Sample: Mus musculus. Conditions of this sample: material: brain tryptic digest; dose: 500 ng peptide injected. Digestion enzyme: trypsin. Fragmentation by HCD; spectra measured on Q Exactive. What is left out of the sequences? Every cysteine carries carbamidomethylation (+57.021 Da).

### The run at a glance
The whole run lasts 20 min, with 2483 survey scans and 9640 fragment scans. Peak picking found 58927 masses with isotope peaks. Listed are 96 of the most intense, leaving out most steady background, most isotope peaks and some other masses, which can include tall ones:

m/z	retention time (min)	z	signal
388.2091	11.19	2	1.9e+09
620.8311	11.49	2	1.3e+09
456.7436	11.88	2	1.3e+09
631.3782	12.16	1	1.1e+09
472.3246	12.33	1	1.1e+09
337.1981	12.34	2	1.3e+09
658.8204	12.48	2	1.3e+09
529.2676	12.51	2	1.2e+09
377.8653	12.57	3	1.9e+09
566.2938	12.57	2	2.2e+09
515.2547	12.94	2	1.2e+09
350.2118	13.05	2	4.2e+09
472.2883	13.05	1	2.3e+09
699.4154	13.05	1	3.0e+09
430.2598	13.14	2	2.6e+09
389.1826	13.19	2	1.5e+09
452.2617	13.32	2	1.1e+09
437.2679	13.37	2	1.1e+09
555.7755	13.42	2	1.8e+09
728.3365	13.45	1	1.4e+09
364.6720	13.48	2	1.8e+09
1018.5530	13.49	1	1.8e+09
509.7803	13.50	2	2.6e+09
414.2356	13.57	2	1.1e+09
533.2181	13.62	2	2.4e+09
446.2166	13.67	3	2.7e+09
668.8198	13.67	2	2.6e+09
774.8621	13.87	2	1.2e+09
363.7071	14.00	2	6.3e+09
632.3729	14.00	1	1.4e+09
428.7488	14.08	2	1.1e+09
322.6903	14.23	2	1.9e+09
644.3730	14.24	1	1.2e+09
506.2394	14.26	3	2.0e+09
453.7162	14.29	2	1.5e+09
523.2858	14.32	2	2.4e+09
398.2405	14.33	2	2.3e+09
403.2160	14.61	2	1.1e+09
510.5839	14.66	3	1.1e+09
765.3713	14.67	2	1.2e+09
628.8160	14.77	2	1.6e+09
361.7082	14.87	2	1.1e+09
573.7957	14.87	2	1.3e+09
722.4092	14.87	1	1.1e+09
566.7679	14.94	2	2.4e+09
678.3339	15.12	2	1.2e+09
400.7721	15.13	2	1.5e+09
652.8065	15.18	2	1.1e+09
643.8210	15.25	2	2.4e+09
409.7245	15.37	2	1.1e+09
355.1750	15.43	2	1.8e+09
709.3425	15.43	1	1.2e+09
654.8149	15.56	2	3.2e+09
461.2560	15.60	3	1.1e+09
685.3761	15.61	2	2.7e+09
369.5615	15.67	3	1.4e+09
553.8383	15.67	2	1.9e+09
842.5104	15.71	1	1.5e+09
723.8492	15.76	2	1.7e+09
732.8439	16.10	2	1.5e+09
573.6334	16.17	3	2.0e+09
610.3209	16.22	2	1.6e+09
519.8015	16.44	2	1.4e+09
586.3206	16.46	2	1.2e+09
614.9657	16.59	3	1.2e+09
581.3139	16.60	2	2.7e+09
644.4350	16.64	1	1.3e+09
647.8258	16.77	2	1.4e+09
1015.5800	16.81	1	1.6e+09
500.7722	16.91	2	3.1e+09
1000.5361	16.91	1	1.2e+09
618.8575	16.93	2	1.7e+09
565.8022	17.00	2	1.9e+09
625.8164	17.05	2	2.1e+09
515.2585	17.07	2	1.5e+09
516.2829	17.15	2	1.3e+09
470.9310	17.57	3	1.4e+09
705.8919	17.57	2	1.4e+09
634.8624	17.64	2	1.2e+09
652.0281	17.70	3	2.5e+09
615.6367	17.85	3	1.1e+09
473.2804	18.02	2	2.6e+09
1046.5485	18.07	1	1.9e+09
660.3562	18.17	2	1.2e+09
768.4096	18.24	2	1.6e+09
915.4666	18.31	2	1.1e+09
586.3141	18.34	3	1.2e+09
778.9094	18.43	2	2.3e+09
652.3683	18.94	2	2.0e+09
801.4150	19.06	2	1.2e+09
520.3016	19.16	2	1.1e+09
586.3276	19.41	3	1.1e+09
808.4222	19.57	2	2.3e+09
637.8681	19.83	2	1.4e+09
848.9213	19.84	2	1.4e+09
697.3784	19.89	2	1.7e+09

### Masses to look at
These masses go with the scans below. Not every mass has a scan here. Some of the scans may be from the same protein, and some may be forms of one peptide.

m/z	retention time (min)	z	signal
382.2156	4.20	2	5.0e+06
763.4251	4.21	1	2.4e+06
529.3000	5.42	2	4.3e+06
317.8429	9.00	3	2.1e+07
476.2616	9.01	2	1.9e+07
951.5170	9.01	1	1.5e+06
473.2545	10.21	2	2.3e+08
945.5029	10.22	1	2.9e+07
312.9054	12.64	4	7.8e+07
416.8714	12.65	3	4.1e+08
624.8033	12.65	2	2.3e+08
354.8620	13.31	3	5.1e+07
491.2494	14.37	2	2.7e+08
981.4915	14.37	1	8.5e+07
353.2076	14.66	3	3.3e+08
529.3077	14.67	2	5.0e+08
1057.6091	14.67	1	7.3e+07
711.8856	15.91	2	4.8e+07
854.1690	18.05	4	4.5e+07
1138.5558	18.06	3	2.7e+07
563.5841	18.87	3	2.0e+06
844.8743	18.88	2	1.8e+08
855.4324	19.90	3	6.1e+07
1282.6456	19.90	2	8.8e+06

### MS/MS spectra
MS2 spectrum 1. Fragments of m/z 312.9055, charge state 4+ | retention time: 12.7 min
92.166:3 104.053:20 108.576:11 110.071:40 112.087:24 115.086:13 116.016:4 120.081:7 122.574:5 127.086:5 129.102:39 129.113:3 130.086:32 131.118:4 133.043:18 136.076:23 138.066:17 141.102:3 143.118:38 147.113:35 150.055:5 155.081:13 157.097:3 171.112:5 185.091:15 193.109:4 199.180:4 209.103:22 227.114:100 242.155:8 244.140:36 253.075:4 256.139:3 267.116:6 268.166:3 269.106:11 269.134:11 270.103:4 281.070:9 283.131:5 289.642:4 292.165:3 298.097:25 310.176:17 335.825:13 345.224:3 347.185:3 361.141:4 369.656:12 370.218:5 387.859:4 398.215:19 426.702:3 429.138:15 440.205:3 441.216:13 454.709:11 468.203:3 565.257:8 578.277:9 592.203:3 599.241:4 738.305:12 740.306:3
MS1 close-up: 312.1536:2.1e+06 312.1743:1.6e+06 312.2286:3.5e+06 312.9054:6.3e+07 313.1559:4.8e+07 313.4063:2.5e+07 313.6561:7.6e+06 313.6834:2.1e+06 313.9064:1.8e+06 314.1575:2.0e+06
Top candidate: SRPGLCHMYK
Confidence: very strong
Source protein: Isoform 4 of Myelin basic protein (Mbp, P04370-4)
Fragment annotation: 104.053 is imm M, 110.071 is imm H, 112.087 is imm R-NH3, 122.574 is b2²⁺, 127.086 is int. PG-CO, 129.102 is y1-H2O, 129.113 is imm R, 130.086 is y1-NH3, 133.043 is imm C(cam), 136.076 is imm Y, 143.118 is int. GL-CO, 147.113 is y1, 155.081 is int. PG, 171.112 is int. GL, 227.114 is b2-NH3, 244.140 is b2, 268.166 is int. PGL, 269.106 is int. HM, 270.103 is int. CH-CO, 289.642 is y4²⁺, 292.165 is y2-H2O, 298.097 is int. CH, 310.176 is y2, 335.825 is y8³⁺, 361.141 is y5-NH3²⁺, 369.656 is y5²⁺, 370.218 is a4, 387.859 is y9³⁺, 398.215 is b4, 429.138 is int. CHM, 441.216 is y3, 454.709 is y7²⁺, 468.203 is int. GLCH, 565.257 is int. PGLCH, 578.277 is y4, 592.203 is int. CHMY, 738.305 is y5

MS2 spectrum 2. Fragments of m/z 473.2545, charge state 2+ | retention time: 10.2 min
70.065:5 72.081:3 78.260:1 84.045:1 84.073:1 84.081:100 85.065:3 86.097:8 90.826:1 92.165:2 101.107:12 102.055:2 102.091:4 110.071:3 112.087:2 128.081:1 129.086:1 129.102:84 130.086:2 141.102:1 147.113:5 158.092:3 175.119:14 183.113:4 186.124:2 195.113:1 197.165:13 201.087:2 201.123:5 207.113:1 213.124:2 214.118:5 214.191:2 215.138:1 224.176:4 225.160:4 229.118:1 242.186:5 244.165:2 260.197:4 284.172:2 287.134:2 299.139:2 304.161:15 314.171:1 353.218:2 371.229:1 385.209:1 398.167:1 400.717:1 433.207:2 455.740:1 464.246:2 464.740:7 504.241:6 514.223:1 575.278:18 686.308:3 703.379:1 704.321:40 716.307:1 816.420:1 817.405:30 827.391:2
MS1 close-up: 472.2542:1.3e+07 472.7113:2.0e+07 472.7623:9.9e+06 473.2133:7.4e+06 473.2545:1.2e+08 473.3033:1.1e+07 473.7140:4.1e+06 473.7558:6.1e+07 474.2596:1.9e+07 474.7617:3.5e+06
Top candidate: KLEAAEER
Confidence: very strong
Source protein: Stathmin (Stmn1, P54227) (or a close relative)
Fragment annotation: 84.045 is imm E-H2O, 84.081 is imm K-NH3, 86.097 is imm L/I, 101.107 is a1, 102.055 is imm E, 112.087 is imm R-NH3, 158.092 is y1-NH3, 175.119 is y1, 213.124 is b4-NH3²⁺, 214.191 is a2, 224.176 is b2-H2O, 225.160 is b2-NH3, 242.186 is b2, 287.134 is y2-NH3, 304.161 is y2, 314.171 is int. LEA, 353.218 is b3-H2O, 371.229 is b3, 385.209 is int. LEAA, 433.207 is y3, 464.246 is p-H2O²⁺, 464.740 is p-NH3²⁺, 504.241 is y4, 575.278 is y5, 686.308 is y6-H2O, 704.321 is y6, 817.405 is y7

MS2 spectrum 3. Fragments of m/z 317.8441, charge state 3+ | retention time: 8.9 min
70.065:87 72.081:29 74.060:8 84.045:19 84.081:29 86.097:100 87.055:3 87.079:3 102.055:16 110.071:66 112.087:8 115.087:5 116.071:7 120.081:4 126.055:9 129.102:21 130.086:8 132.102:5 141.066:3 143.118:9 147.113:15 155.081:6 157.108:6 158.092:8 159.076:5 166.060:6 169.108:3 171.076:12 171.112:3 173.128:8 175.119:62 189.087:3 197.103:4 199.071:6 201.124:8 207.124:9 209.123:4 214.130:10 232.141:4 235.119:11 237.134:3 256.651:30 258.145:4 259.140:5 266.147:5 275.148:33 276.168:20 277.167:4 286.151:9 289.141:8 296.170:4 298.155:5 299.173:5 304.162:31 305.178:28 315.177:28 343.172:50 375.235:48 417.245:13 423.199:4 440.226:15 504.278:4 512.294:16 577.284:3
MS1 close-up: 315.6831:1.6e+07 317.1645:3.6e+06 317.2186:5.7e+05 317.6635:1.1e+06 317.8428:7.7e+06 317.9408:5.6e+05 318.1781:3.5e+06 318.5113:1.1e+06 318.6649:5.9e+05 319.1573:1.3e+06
Top candidate: RGEPHVTR
Confidence: very strong
Source protein: Serine/threonine-protein phosphatase 2A catalytic subunit alpha isoform (Ppp2ca, P63330) (or a close relative)
Fragment annotation: 70.065 is imm P, 72.081 is imm V, 74.060 is imm T, 84.045 is imm E-H2O, 102.055 is imm E, 110.071 is imm H, 112.087 is imm R-NH3, 157.108 is y1-H2O, 158.092 is y1-NH3, 173.128 is int. VT-CO, 175.119 is y1, 197.103 is b2-NH3, 201.124 is int. VT, 207.124 is int. PH-CO, 214.130 is b2, 235.119 is int. PH, 237.134 is int. HV, 256.651 is y4²⁺, 259.140 is y2-NH3, 276.168 is y2, 296.170 is y5-H2O²⁺, 305.178 is y5²⁺, 315.177 is a3, 343.172 is b3, 375.235 is y3, 423.199 is b4-NH3, 440.226 is b4, 512.294 is y4, 577.284 is b5

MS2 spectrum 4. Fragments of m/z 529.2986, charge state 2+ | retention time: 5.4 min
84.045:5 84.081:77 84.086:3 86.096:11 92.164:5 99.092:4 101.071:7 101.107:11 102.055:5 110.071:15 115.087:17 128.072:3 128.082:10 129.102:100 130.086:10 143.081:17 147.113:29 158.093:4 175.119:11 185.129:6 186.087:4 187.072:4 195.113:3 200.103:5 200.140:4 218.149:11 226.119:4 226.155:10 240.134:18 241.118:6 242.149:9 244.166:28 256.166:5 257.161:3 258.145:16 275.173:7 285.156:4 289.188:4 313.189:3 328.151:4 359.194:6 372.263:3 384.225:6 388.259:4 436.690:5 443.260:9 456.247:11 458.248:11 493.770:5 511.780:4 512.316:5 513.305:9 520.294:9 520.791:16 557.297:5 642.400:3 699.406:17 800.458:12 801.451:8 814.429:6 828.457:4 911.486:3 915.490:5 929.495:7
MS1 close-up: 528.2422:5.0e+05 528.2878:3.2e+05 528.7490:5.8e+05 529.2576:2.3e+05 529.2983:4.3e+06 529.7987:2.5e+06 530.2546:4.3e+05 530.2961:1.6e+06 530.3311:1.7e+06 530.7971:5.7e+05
Top candidate: KETPTEKPK
Confidence: very strong
Source protein: Neurofilament heavy polypeptide (Nefh, P19246)
Fragment annotation: 84.045 is imm E-H2O, 84.081 is imm K-NH3, 101.107 is a1, 102.055 is imm E, 129.102 is y1-H2O, 130.086 is y1-NH3, 147.113 is y1, 226.155 is y2-H2O, 240.134 is b2-H2O, 241.118 is b2-NH3, 242.149 is y4-H2O²⁺, 244.166 is y2, 258.145 is b2, 328.151 is int. ETP, 359.194 is b3, 372.263 is y3, 456.247 is b4, 520.294 is p-H2O²⁺, 520.791 is p-NH3²⁺, 557.297 is b5, 699.406 is y6, 800.458 is y7, 814.429 is b7, 911.486 is b8, 929.495 is y8

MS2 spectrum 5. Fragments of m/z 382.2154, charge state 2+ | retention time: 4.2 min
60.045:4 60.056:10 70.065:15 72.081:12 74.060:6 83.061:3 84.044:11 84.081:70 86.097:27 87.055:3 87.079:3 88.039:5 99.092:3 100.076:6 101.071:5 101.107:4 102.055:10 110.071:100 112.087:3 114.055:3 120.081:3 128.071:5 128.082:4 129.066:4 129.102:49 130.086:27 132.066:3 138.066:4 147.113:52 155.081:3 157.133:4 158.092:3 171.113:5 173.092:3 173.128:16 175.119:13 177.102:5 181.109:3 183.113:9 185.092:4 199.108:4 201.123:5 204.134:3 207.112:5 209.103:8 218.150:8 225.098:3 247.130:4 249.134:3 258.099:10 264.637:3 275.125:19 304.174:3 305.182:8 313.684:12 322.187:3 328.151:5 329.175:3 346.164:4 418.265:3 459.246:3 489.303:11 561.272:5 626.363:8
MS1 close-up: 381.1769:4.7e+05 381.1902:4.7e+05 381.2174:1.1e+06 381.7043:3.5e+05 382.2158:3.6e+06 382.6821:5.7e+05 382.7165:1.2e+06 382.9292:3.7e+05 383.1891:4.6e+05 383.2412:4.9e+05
Top candidate: HHAISAK
Confidence: very strong
Source protein: Calnexin (Canx, P35564)
Fragment annotation: 60.045 is imm S, 84.081 is imm K-NH3, 86.097 is imm L/I, 101.107 is imm K, 110.071 is imm H, 129.102 is y1-H2O, 130.086 is y1-NH3, 147.113 is y1, 181.109 is int. HA-CO, 201.123 is y2-NH3, 209.103 is int. HA, 218.150 is y2, 247.130 is a2, 264.637 is b5-H2O²⁺, 275.125 is b2, 305.182 is y3, 313.684 is y6²⁺, 322.187 is int. HAI, 328.151 is b3-H2O, 346.164 is b3, 418.265 is y4, 459.246 is b4, 489.303 is y5, 626.363 is y6

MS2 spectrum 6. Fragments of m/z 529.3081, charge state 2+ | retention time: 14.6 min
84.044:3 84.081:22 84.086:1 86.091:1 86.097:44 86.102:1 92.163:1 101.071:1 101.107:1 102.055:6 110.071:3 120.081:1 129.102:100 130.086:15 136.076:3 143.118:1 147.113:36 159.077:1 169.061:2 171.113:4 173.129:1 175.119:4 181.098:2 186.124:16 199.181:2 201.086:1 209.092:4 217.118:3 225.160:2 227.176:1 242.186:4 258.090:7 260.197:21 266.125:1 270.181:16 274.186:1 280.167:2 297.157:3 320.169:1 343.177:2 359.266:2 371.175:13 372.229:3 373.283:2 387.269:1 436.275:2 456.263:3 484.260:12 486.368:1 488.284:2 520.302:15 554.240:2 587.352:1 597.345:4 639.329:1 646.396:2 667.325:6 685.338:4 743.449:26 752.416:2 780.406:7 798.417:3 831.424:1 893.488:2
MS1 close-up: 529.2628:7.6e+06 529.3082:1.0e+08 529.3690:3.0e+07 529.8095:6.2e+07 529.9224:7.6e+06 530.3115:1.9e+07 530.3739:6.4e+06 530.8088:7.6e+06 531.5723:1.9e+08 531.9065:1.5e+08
Top candidate: EGKPCIIIK
Confidence: very strong
Source protein: Sodium/potassium-transporting ATPase subunit beta-1 (Atp1b1, P14094)
Fragment annotation: 84.044 is imm E-H2O, 84.081 is imm K-NH3, 86.097 is imm L/I, 101.107 is imm K, 102.055 is a1, 129.102 is y1-H2O, 130.086 is y1-NH3, 147.113 is y1, 159.077 is a2, 169.061 is b2-H2O, 186.124 is int. GK, 199.181 is int. II-CO, 227.176 is int. II, 242.186 is y2-H2O, 258.090 is int. PC, 260.197 is y2, 297.157 is b3-H2O, 343.177 is b6²⁺, 371.175 is int. PCI, 372.229 is y6²⁺, 373.283 is y3, 436.275 is y7²⁺, 456.263 is b8²⁺, 484.260 is int. PCII, 486.368 is y4, 520.302 is p-H2O²⁺, 554.240 is b5-H2O, 597.345 is int. PCIII, 646.396 is y5, 667.325 is b6-H2O, 685.338 is b6, 743.449 is y6, 780.406 is b7-H2O, 798.417 is b7, 893.488 is b8-H2O

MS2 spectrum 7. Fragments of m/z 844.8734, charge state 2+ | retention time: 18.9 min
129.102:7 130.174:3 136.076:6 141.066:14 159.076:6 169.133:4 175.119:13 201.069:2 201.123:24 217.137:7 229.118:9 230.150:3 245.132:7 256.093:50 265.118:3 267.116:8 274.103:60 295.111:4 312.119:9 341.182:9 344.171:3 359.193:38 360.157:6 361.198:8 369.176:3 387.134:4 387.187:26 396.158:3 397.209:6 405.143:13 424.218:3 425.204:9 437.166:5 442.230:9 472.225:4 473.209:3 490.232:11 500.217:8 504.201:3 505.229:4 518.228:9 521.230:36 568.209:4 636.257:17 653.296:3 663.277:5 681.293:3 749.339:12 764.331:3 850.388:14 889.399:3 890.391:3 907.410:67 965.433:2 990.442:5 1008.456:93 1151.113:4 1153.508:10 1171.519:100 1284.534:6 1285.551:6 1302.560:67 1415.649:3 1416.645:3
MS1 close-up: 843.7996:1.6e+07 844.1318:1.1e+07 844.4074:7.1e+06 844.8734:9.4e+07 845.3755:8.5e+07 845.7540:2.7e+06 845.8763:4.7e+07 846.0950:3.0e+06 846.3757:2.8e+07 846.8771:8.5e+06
Top candidate: GTDIMYTGTLDCWR
Confidence: very strong
Source protein: ADP/ATP translocase 2 (Slc25a5, P51881)
Fragment annotation: 136.076 is imm Y, 141.066 is b2-H2O, 159.076 is b2, 175.119 is y1, 201.123 is int. DI-CO, 217.137 is int. IM-CO, 229.118 is int. DI, 245.132 is int. IM, 256.093 is b3-H2O, 265.118 is int. YT, 267.116 is int. MY-CO, 274.103 is b3, 295.111 is int. MY, 344.171 is y2-NH3, 359.193 is a4, 360.157 is int. DIM, 361.198 is y2, 369.176 is b4-H2O, 387.187 is b4, 396.158 is int. MYT, 490.232 is a5, 500.217 is b5-H2O, 504.201 is y3-NH3, 518.228 is b5, 521.230 is y3, 636.257 is y4, 653.296 is a6, 663.277 is b6-H2O, 681.293 is b6, 749.339 is y5, 764.331 is b7-H2O, 850.388 is y6, 889.399 is y7-H2O, 907.410 is y7, 990.442 is y8-H2O, 1008.456 is y8, 1153.508 is y9-H2O, 1171.519 is y9, 1302.560 is y10, 1415.649 is y11, 1416.645 is y11 isotope

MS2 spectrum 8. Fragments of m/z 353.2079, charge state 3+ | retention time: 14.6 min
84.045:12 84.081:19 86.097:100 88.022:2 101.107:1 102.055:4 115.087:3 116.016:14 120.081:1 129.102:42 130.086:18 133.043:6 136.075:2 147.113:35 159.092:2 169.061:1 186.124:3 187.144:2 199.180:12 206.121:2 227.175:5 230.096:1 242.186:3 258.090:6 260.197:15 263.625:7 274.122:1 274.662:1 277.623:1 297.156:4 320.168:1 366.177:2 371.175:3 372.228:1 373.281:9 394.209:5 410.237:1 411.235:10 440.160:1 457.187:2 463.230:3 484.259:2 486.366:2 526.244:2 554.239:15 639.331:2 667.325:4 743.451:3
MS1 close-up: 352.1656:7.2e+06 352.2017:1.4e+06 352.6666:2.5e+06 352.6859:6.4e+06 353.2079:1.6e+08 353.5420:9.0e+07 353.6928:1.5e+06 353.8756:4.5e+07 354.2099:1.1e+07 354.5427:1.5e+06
The same neutral mass as scan 6, in a different charge state and at about the same time. The peaks in common include that scan's y1, y2, y3, y4, y6 and y6²⁺.
Top candidate: EGKPCIIIK
Confidence: very strong
Source protein: Sodium/potassium-transporting ATPase subunit beta-1 (Atp1b1, P14094)
Fragment annotation: 84.045 is imm E-H2O, 84.081 is imm K-NH3, 86.097 is imm L/I, 101.107 is imm K, 102.055 is a1, 129.102 is y1-H2O, 130.086 is y1-NH3, 133.043 is imm C(cam), 147.113 is y1, 169.061 is b2-H2O, 186.124 is int. GK, 187.144 is y3²⁺, 199.180 is int. II-CO, 227.175 is int. II, 230.096 is int. PC-CO, 242.186 is y2-H2O, 258.090 is int. PC, 260.197 is y2, 274.122 is int. CI, 277.623 is b5-H2O²⁺, 297.156 is b3-H2O, 371.175 is int. PCI, 372.228 is y6²⁺, 373.281 is y3, 394.209 is b4-H2O, 484.259 is int. PCII, 486.366 is y4, 554.239 is b5-H2O, 667.325 is b6-H2O, 743.451 is y6

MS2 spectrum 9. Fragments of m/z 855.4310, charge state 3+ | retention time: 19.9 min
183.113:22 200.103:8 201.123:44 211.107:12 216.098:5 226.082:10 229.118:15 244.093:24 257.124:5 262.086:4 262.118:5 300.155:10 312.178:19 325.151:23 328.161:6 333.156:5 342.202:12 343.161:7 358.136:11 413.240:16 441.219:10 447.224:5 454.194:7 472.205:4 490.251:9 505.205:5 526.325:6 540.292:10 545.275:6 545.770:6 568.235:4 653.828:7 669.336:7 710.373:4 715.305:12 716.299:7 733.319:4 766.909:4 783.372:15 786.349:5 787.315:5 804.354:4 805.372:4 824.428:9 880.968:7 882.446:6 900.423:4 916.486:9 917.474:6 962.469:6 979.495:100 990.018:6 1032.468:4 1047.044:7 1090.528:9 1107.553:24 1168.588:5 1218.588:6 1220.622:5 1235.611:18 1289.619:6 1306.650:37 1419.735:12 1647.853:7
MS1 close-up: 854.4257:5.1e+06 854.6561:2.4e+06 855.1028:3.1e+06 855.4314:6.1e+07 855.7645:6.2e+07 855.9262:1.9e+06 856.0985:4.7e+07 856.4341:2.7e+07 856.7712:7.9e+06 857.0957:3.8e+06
Top candidate: EVNENFAIDLIAQQPVNEVEHR
Confidence: very strong
Source protein: NADH dehydrogenase [ubiquinone] iron-sulfur protein 6, mitochondrial (Ndufs6, P52503)
Fragment annotation: 200.103 is int. AQ, 201.123 is a2, 211.107 is b2-H2O, 216.098 is int. NE-CO, 226.082 is int. NE-H2O, 229.118 is b2, 244.093 is int. NE, 257.124 is int. QQ, 262.118 is int. NF, 300.155 is int. AID, 312.178 is y2, 325.151 is b3-H2O, 328.161 is int. AQQ, 333.156 is int. NFA, 342.202 is int. IDL, 343.161 is b3, 358.136 is int. NEN, 413.240 is int. AIDL, 441.219 is y3, 447.224 is int. FAID, 454.194 is b4-H2O, 472.205 is b4, 490.251 is y8²⁺, 505.205 is int. NENF, 540.292 is y4, 545.275 is y9-H2O²⁺, 545.770 is y9-NH3²⁺, 568.235 is b5-H2O, 653.828 is y11²⁺, 669.336 is y5, 710.373 is y12²⁺, 715.305 is b6-H2O, 716.299 is b6-NH3, 733.319 is b6, 766.909 is y13²⁺, 783.372 is y6, 786.349 is b7-H2O, 804.354 is b7, 824.428 is y14²⁺, 880.968 is y15²⁺, 882.446 is y7, 916.486 is y16²⁺, 962.469 is y8-NH3, 979.495 is y8, 990.018 is y17²⁺, 1032.468 is b9, 1047.044 is y18²⁺, 1090.528 is y9-NH3, 1107.553 is y9, 1168.588 is y20²⁺, 1218.588 is y10-NH3, 1235.611 is y10, 1289.619 is y11-NH3, 1306.650 is y11, 1419.735 is y12, 1647.853 is y14

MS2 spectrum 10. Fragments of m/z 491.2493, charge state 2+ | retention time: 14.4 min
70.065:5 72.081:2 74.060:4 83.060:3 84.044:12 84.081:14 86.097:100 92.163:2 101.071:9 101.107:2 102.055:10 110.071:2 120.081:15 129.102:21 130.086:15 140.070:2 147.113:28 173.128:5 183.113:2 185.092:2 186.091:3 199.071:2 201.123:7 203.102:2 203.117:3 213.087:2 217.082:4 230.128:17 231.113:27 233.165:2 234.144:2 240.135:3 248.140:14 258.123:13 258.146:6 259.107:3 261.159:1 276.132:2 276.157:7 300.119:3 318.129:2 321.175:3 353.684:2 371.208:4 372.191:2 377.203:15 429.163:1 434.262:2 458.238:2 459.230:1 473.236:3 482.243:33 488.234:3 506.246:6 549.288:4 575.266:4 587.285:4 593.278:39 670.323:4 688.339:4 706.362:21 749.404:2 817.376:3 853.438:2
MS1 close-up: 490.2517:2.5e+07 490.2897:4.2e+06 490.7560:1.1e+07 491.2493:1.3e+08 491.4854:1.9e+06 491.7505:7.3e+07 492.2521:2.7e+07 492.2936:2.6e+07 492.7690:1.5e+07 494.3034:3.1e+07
Top candidate: QFLSETEK
Confidence: very strong
Source protein: Ubiquitin carboxyl-terminal hydrolase isozyme L1 (Uchl1, Q9R0P9)
Fragment annotation: 74.060 is imm T, 84.044 is imm E-H2O, 84.081 is imm K-NH3, 86.097 is imm L/I, 101.071 is a1, 101.107 is imm K, 102.055 is imm E, 120.081 is imm F, 129.102 is y1-H2O, 130.086 is y1-NH3, 147.113 is y1, 173.128 is int. LS-CO, 183.113 is int. LS-H2O, 199.071 is int. SE-H2O, 201.123 is int. LS, 217.082 is int. SE, 233.165 is int. FL-CO, 248.140 is a2, 258.123 is b2-H2O, 258.146 is y2-H2O, 259.107 is b2-NH3, 261.159 is int. FL, 276.132 is b2, 276.157 is y2, 300.119 is int. SET-H2O, 318.129 is int. SET, 353.684 is y6²⁺, 371.208 is b3-H2O, 372.191 is b3-NH3, 377.203 is y3, 458.238 is b4-H2O, 482.243 is p-H2O²⁺, 488.234 is y4-H2O, 506.246 is y4, 575.266 is y5-H2O, 587.285 is b5-H2O, 593.278 is y5, 706.362 is y6, 817.376 is b7-H2O, 853.438 is y7

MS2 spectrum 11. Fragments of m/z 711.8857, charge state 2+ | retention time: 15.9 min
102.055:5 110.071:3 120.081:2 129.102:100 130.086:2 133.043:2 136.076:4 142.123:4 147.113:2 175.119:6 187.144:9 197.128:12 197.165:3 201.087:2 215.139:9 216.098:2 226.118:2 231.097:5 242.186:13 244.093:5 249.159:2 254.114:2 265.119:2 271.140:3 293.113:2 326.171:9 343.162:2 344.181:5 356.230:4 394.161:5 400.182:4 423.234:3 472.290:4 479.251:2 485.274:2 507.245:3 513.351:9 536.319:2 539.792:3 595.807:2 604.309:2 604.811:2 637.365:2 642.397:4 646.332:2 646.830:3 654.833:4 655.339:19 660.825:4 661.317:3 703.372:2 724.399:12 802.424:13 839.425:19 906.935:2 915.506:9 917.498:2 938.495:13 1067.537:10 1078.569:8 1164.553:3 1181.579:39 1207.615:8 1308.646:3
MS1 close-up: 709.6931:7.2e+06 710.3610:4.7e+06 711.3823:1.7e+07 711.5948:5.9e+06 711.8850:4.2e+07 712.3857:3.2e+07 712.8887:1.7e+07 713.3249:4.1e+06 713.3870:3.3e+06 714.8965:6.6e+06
Top candidate: IKNEVDSTLTFR
Confidence: very strong
Source protein: Succinate dehydrogenase [ubiquinone] iron-sulfur subunit, mitochondrial (Sdhb, Q9CQA3)
Fragment annotation: 102.055 is imm E, 120.081 is imm F, 175.119 is y1, 242.186 is b2, 343.162 is int. NEV, 356.230 is b3, 423.234 is y3, 485.274 is b4, 536.319 is y4, 637.365 is y5, 646.332 is y11-H2O²⁺, 646.830 is y11-NH3²⁺, 655.339 is y11²⁺, 703.372 is p-NH3²⁺, 724.399 is y6, 839.425 is y7, 938.495 is y8, 1067.537 is y9, 1164.553 is y10-NH3, 1181.579 is y10

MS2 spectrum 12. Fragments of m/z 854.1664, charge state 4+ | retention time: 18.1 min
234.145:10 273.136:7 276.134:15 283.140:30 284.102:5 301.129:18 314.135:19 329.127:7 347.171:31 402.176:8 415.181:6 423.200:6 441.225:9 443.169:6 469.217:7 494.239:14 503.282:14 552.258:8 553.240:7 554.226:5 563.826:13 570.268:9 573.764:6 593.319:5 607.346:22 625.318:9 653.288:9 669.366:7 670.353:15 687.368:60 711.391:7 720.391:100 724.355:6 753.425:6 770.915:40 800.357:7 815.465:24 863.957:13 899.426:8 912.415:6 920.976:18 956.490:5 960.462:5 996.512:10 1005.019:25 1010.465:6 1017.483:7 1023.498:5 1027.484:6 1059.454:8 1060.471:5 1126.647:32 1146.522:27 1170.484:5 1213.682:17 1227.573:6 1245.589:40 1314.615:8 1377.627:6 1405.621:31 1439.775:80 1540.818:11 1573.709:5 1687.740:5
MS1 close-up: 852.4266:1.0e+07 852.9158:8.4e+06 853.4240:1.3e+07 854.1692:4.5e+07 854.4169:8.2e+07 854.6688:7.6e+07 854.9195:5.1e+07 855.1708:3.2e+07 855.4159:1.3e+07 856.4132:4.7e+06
Top candidate: AFQFVETHGEVCPANWTPESPTIKPSPTASK
Confidence: very strong
Source protein: Thioredoxin-dependent peroxide reductase, mitochondrial (Prdx3, P20108)
Fragment annotation: 234.145 is y2, 273.136 is int. NW-CO, 276.134 is int. FQ, 283.140 is int. PAN, 301.129 is int. NW, 314.135 is int. PES, 329.127 is int. CPA, 347.171 is b3, 402.176 is int. NWT, 415.181 is int. TPES, 423.200 is int. FQF, 443.169 is int. CPAN, 469.217 is int. PANW, 494.239 is b4, 503.282 is y5, 563.826 is y11²⁺, 570.268 is int. PANWT, 573.764 is b10²⁺, 607.346 is y12²⁺, 625.318 is int. PESPTI, 670.353 is y19³⁺, 687.368 is y7, 711.391 is y14-H2O²⁺, 720.391 is y14²⁺, 770.915 is y15²⁺, 815.465 is y8, 863.957 is y16²⁺, 920.976 is y17²⁺, 956.490 is y18²⁺, 960.462 is b8, 996.512 is y19-NH3²⁺, 1005.019 is y19²⁺, 1017.483 is b9, 1126.647 is y11, 1146.522 is b10, 1213.682 is y12, 1227.573 is b11-H2O, 1245.589 is b11, 1377.627 is a12, 1405.621 is b12, 1439.775 is y14, 1540.818 is y15, 1573.709 is b14, 1687.740 is b15

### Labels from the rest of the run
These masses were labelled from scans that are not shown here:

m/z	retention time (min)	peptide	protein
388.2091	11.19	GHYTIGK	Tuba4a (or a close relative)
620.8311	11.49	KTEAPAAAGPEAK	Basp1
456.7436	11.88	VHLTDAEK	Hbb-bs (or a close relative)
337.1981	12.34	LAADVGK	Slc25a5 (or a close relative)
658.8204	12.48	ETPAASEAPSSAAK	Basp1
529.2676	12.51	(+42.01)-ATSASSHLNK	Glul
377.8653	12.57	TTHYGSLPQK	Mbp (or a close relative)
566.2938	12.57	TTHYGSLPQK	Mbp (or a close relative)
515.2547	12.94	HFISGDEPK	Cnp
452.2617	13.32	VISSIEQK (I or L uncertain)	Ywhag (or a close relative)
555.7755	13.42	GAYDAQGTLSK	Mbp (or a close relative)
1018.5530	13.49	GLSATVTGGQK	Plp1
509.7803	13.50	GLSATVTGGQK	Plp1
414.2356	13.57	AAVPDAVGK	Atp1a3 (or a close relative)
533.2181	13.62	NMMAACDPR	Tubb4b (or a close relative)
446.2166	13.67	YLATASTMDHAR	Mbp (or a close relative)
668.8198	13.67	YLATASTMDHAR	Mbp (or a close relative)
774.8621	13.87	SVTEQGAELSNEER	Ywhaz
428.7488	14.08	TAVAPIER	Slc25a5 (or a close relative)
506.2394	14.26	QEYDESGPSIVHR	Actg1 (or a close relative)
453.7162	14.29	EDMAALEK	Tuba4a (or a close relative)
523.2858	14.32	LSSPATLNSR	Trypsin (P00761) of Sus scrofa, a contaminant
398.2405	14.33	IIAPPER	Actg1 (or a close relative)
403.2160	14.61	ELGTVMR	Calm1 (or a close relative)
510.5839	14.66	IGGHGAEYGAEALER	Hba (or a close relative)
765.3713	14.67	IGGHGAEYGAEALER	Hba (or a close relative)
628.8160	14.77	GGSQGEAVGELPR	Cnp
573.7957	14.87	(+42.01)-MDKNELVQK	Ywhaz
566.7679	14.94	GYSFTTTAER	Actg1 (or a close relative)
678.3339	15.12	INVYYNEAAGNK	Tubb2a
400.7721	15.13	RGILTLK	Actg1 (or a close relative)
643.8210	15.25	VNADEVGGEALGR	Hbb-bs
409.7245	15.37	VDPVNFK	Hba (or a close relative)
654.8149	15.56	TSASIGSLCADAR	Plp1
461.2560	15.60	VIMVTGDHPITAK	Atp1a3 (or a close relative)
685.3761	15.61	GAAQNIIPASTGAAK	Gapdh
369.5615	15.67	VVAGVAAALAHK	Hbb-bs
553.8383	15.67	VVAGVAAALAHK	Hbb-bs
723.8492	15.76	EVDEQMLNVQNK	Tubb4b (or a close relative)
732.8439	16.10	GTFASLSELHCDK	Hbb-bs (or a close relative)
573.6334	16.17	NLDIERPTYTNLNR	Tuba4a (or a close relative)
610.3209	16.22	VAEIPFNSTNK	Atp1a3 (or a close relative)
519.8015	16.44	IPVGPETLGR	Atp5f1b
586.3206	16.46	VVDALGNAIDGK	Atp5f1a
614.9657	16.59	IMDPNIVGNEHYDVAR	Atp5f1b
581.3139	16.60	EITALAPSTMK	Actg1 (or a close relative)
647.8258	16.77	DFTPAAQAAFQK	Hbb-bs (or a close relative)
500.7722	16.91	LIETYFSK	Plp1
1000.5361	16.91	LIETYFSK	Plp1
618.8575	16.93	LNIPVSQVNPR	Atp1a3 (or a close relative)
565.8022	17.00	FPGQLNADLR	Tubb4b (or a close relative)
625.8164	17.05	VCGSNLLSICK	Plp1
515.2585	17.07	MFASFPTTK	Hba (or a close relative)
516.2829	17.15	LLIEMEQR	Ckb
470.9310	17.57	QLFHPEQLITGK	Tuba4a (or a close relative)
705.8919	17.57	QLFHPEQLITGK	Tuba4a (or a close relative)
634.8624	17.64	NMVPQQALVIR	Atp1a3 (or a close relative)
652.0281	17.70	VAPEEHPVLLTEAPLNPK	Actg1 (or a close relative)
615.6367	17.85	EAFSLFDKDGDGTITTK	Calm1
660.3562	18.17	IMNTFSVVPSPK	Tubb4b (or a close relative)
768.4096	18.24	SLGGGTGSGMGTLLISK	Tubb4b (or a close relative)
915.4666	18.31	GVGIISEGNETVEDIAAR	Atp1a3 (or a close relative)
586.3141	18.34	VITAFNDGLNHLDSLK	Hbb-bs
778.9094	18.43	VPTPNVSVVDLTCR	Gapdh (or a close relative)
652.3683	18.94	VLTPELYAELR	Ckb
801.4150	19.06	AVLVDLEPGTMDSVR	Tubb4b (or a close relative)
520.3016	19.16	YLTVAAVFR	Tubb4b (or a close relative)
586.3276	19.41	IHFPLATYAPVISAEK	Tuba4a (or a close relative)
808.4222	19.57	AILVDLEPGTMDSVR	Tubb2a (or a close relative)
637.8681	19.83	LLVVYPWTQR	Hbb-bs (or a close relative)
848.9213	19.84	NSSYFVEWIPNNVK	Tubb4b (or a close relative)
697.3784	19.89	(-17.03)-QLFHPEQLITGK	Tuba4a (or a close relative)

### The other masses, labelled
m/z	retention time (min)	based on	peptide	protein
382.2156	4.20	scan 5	HHAISAK	Canx
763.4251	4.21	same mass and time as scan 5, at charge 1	HHAISAK	Canx
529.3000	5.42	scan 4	KETPTEKPK	Nefh
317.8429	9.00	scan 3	RGEPHVTR	Ppp2ca (or a close relative)
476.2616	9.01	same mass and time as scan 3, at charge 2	RGEPHVTR	Ppp2ca (or a close relative)
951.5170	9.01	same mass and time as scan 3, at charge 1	RGEPHVTR	Ppp2ca (or a close relative)
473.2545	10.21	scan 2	KLEAAEER	Stmn1 (or a close relative)
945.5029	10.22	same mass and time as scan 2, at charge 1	KLEAAEER	Stmn1 (or a close relative)
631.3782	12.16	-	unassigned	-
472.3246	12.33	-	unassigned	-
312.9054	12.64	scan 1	SRPGLCHMYK	Mbp
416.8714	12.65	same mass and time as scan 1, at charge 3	SRPGLCHMYK	Mbp
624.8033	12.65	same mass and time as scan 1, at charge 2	SRPGLCHMYK	Mbp
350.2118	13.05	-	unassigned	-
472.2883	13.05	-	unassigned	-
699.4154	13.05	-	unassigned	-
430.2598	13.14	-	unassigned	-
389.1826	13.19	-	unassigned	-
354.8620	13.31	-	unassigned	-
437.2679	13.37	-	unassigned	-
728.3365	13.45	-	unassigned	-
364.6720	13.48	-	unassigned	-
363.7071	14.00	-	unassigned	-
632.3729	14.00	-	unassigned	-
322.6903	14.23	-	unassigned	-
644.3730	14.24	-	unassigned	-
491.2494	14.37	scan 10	QFLSETEK	Uchl1
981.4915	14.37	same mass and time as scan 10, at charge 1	QFLSETEK	Uchl1
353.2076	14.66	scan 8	EGKPCIIIK	Atp1b1
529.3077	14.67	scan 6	EGKPCIIIK	Atp1b1
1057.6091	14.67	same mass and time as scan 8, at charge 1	EGKPCIIIK	Atp1b1
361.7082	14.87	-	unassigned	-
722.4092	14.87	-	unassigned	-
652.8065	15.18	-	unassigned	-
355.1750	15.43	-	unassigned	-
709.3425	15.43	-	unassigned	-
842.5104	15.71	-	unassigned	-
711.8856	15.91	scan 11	IKNEVDSTLTFR	Sdhb
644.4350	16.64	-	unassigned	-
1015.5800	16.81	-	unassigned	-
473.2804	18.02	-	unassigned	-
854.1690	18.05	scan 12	AFQFVETHGEVCPANWTPESPTIKPSPTASK	Prdx3
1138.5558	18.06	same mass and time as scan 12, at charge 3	AFQFVETHGEVCPANWTPESPTIKPSPTASK	Prdx3
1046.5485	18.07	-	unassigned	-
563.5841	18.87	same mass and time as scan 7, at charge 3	GTDIMYTGTLDCWR	Slc25a5
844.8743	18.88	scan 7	GTDIMYTGTLDCWR	Slc25a5
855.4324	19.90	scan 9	EVNENFAIDLIAQQPVNEVEHR	Ndufs6
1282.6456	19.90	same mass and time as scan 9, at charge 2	EVNENFAIDLIAQQPVNEVEHR	Ndufs6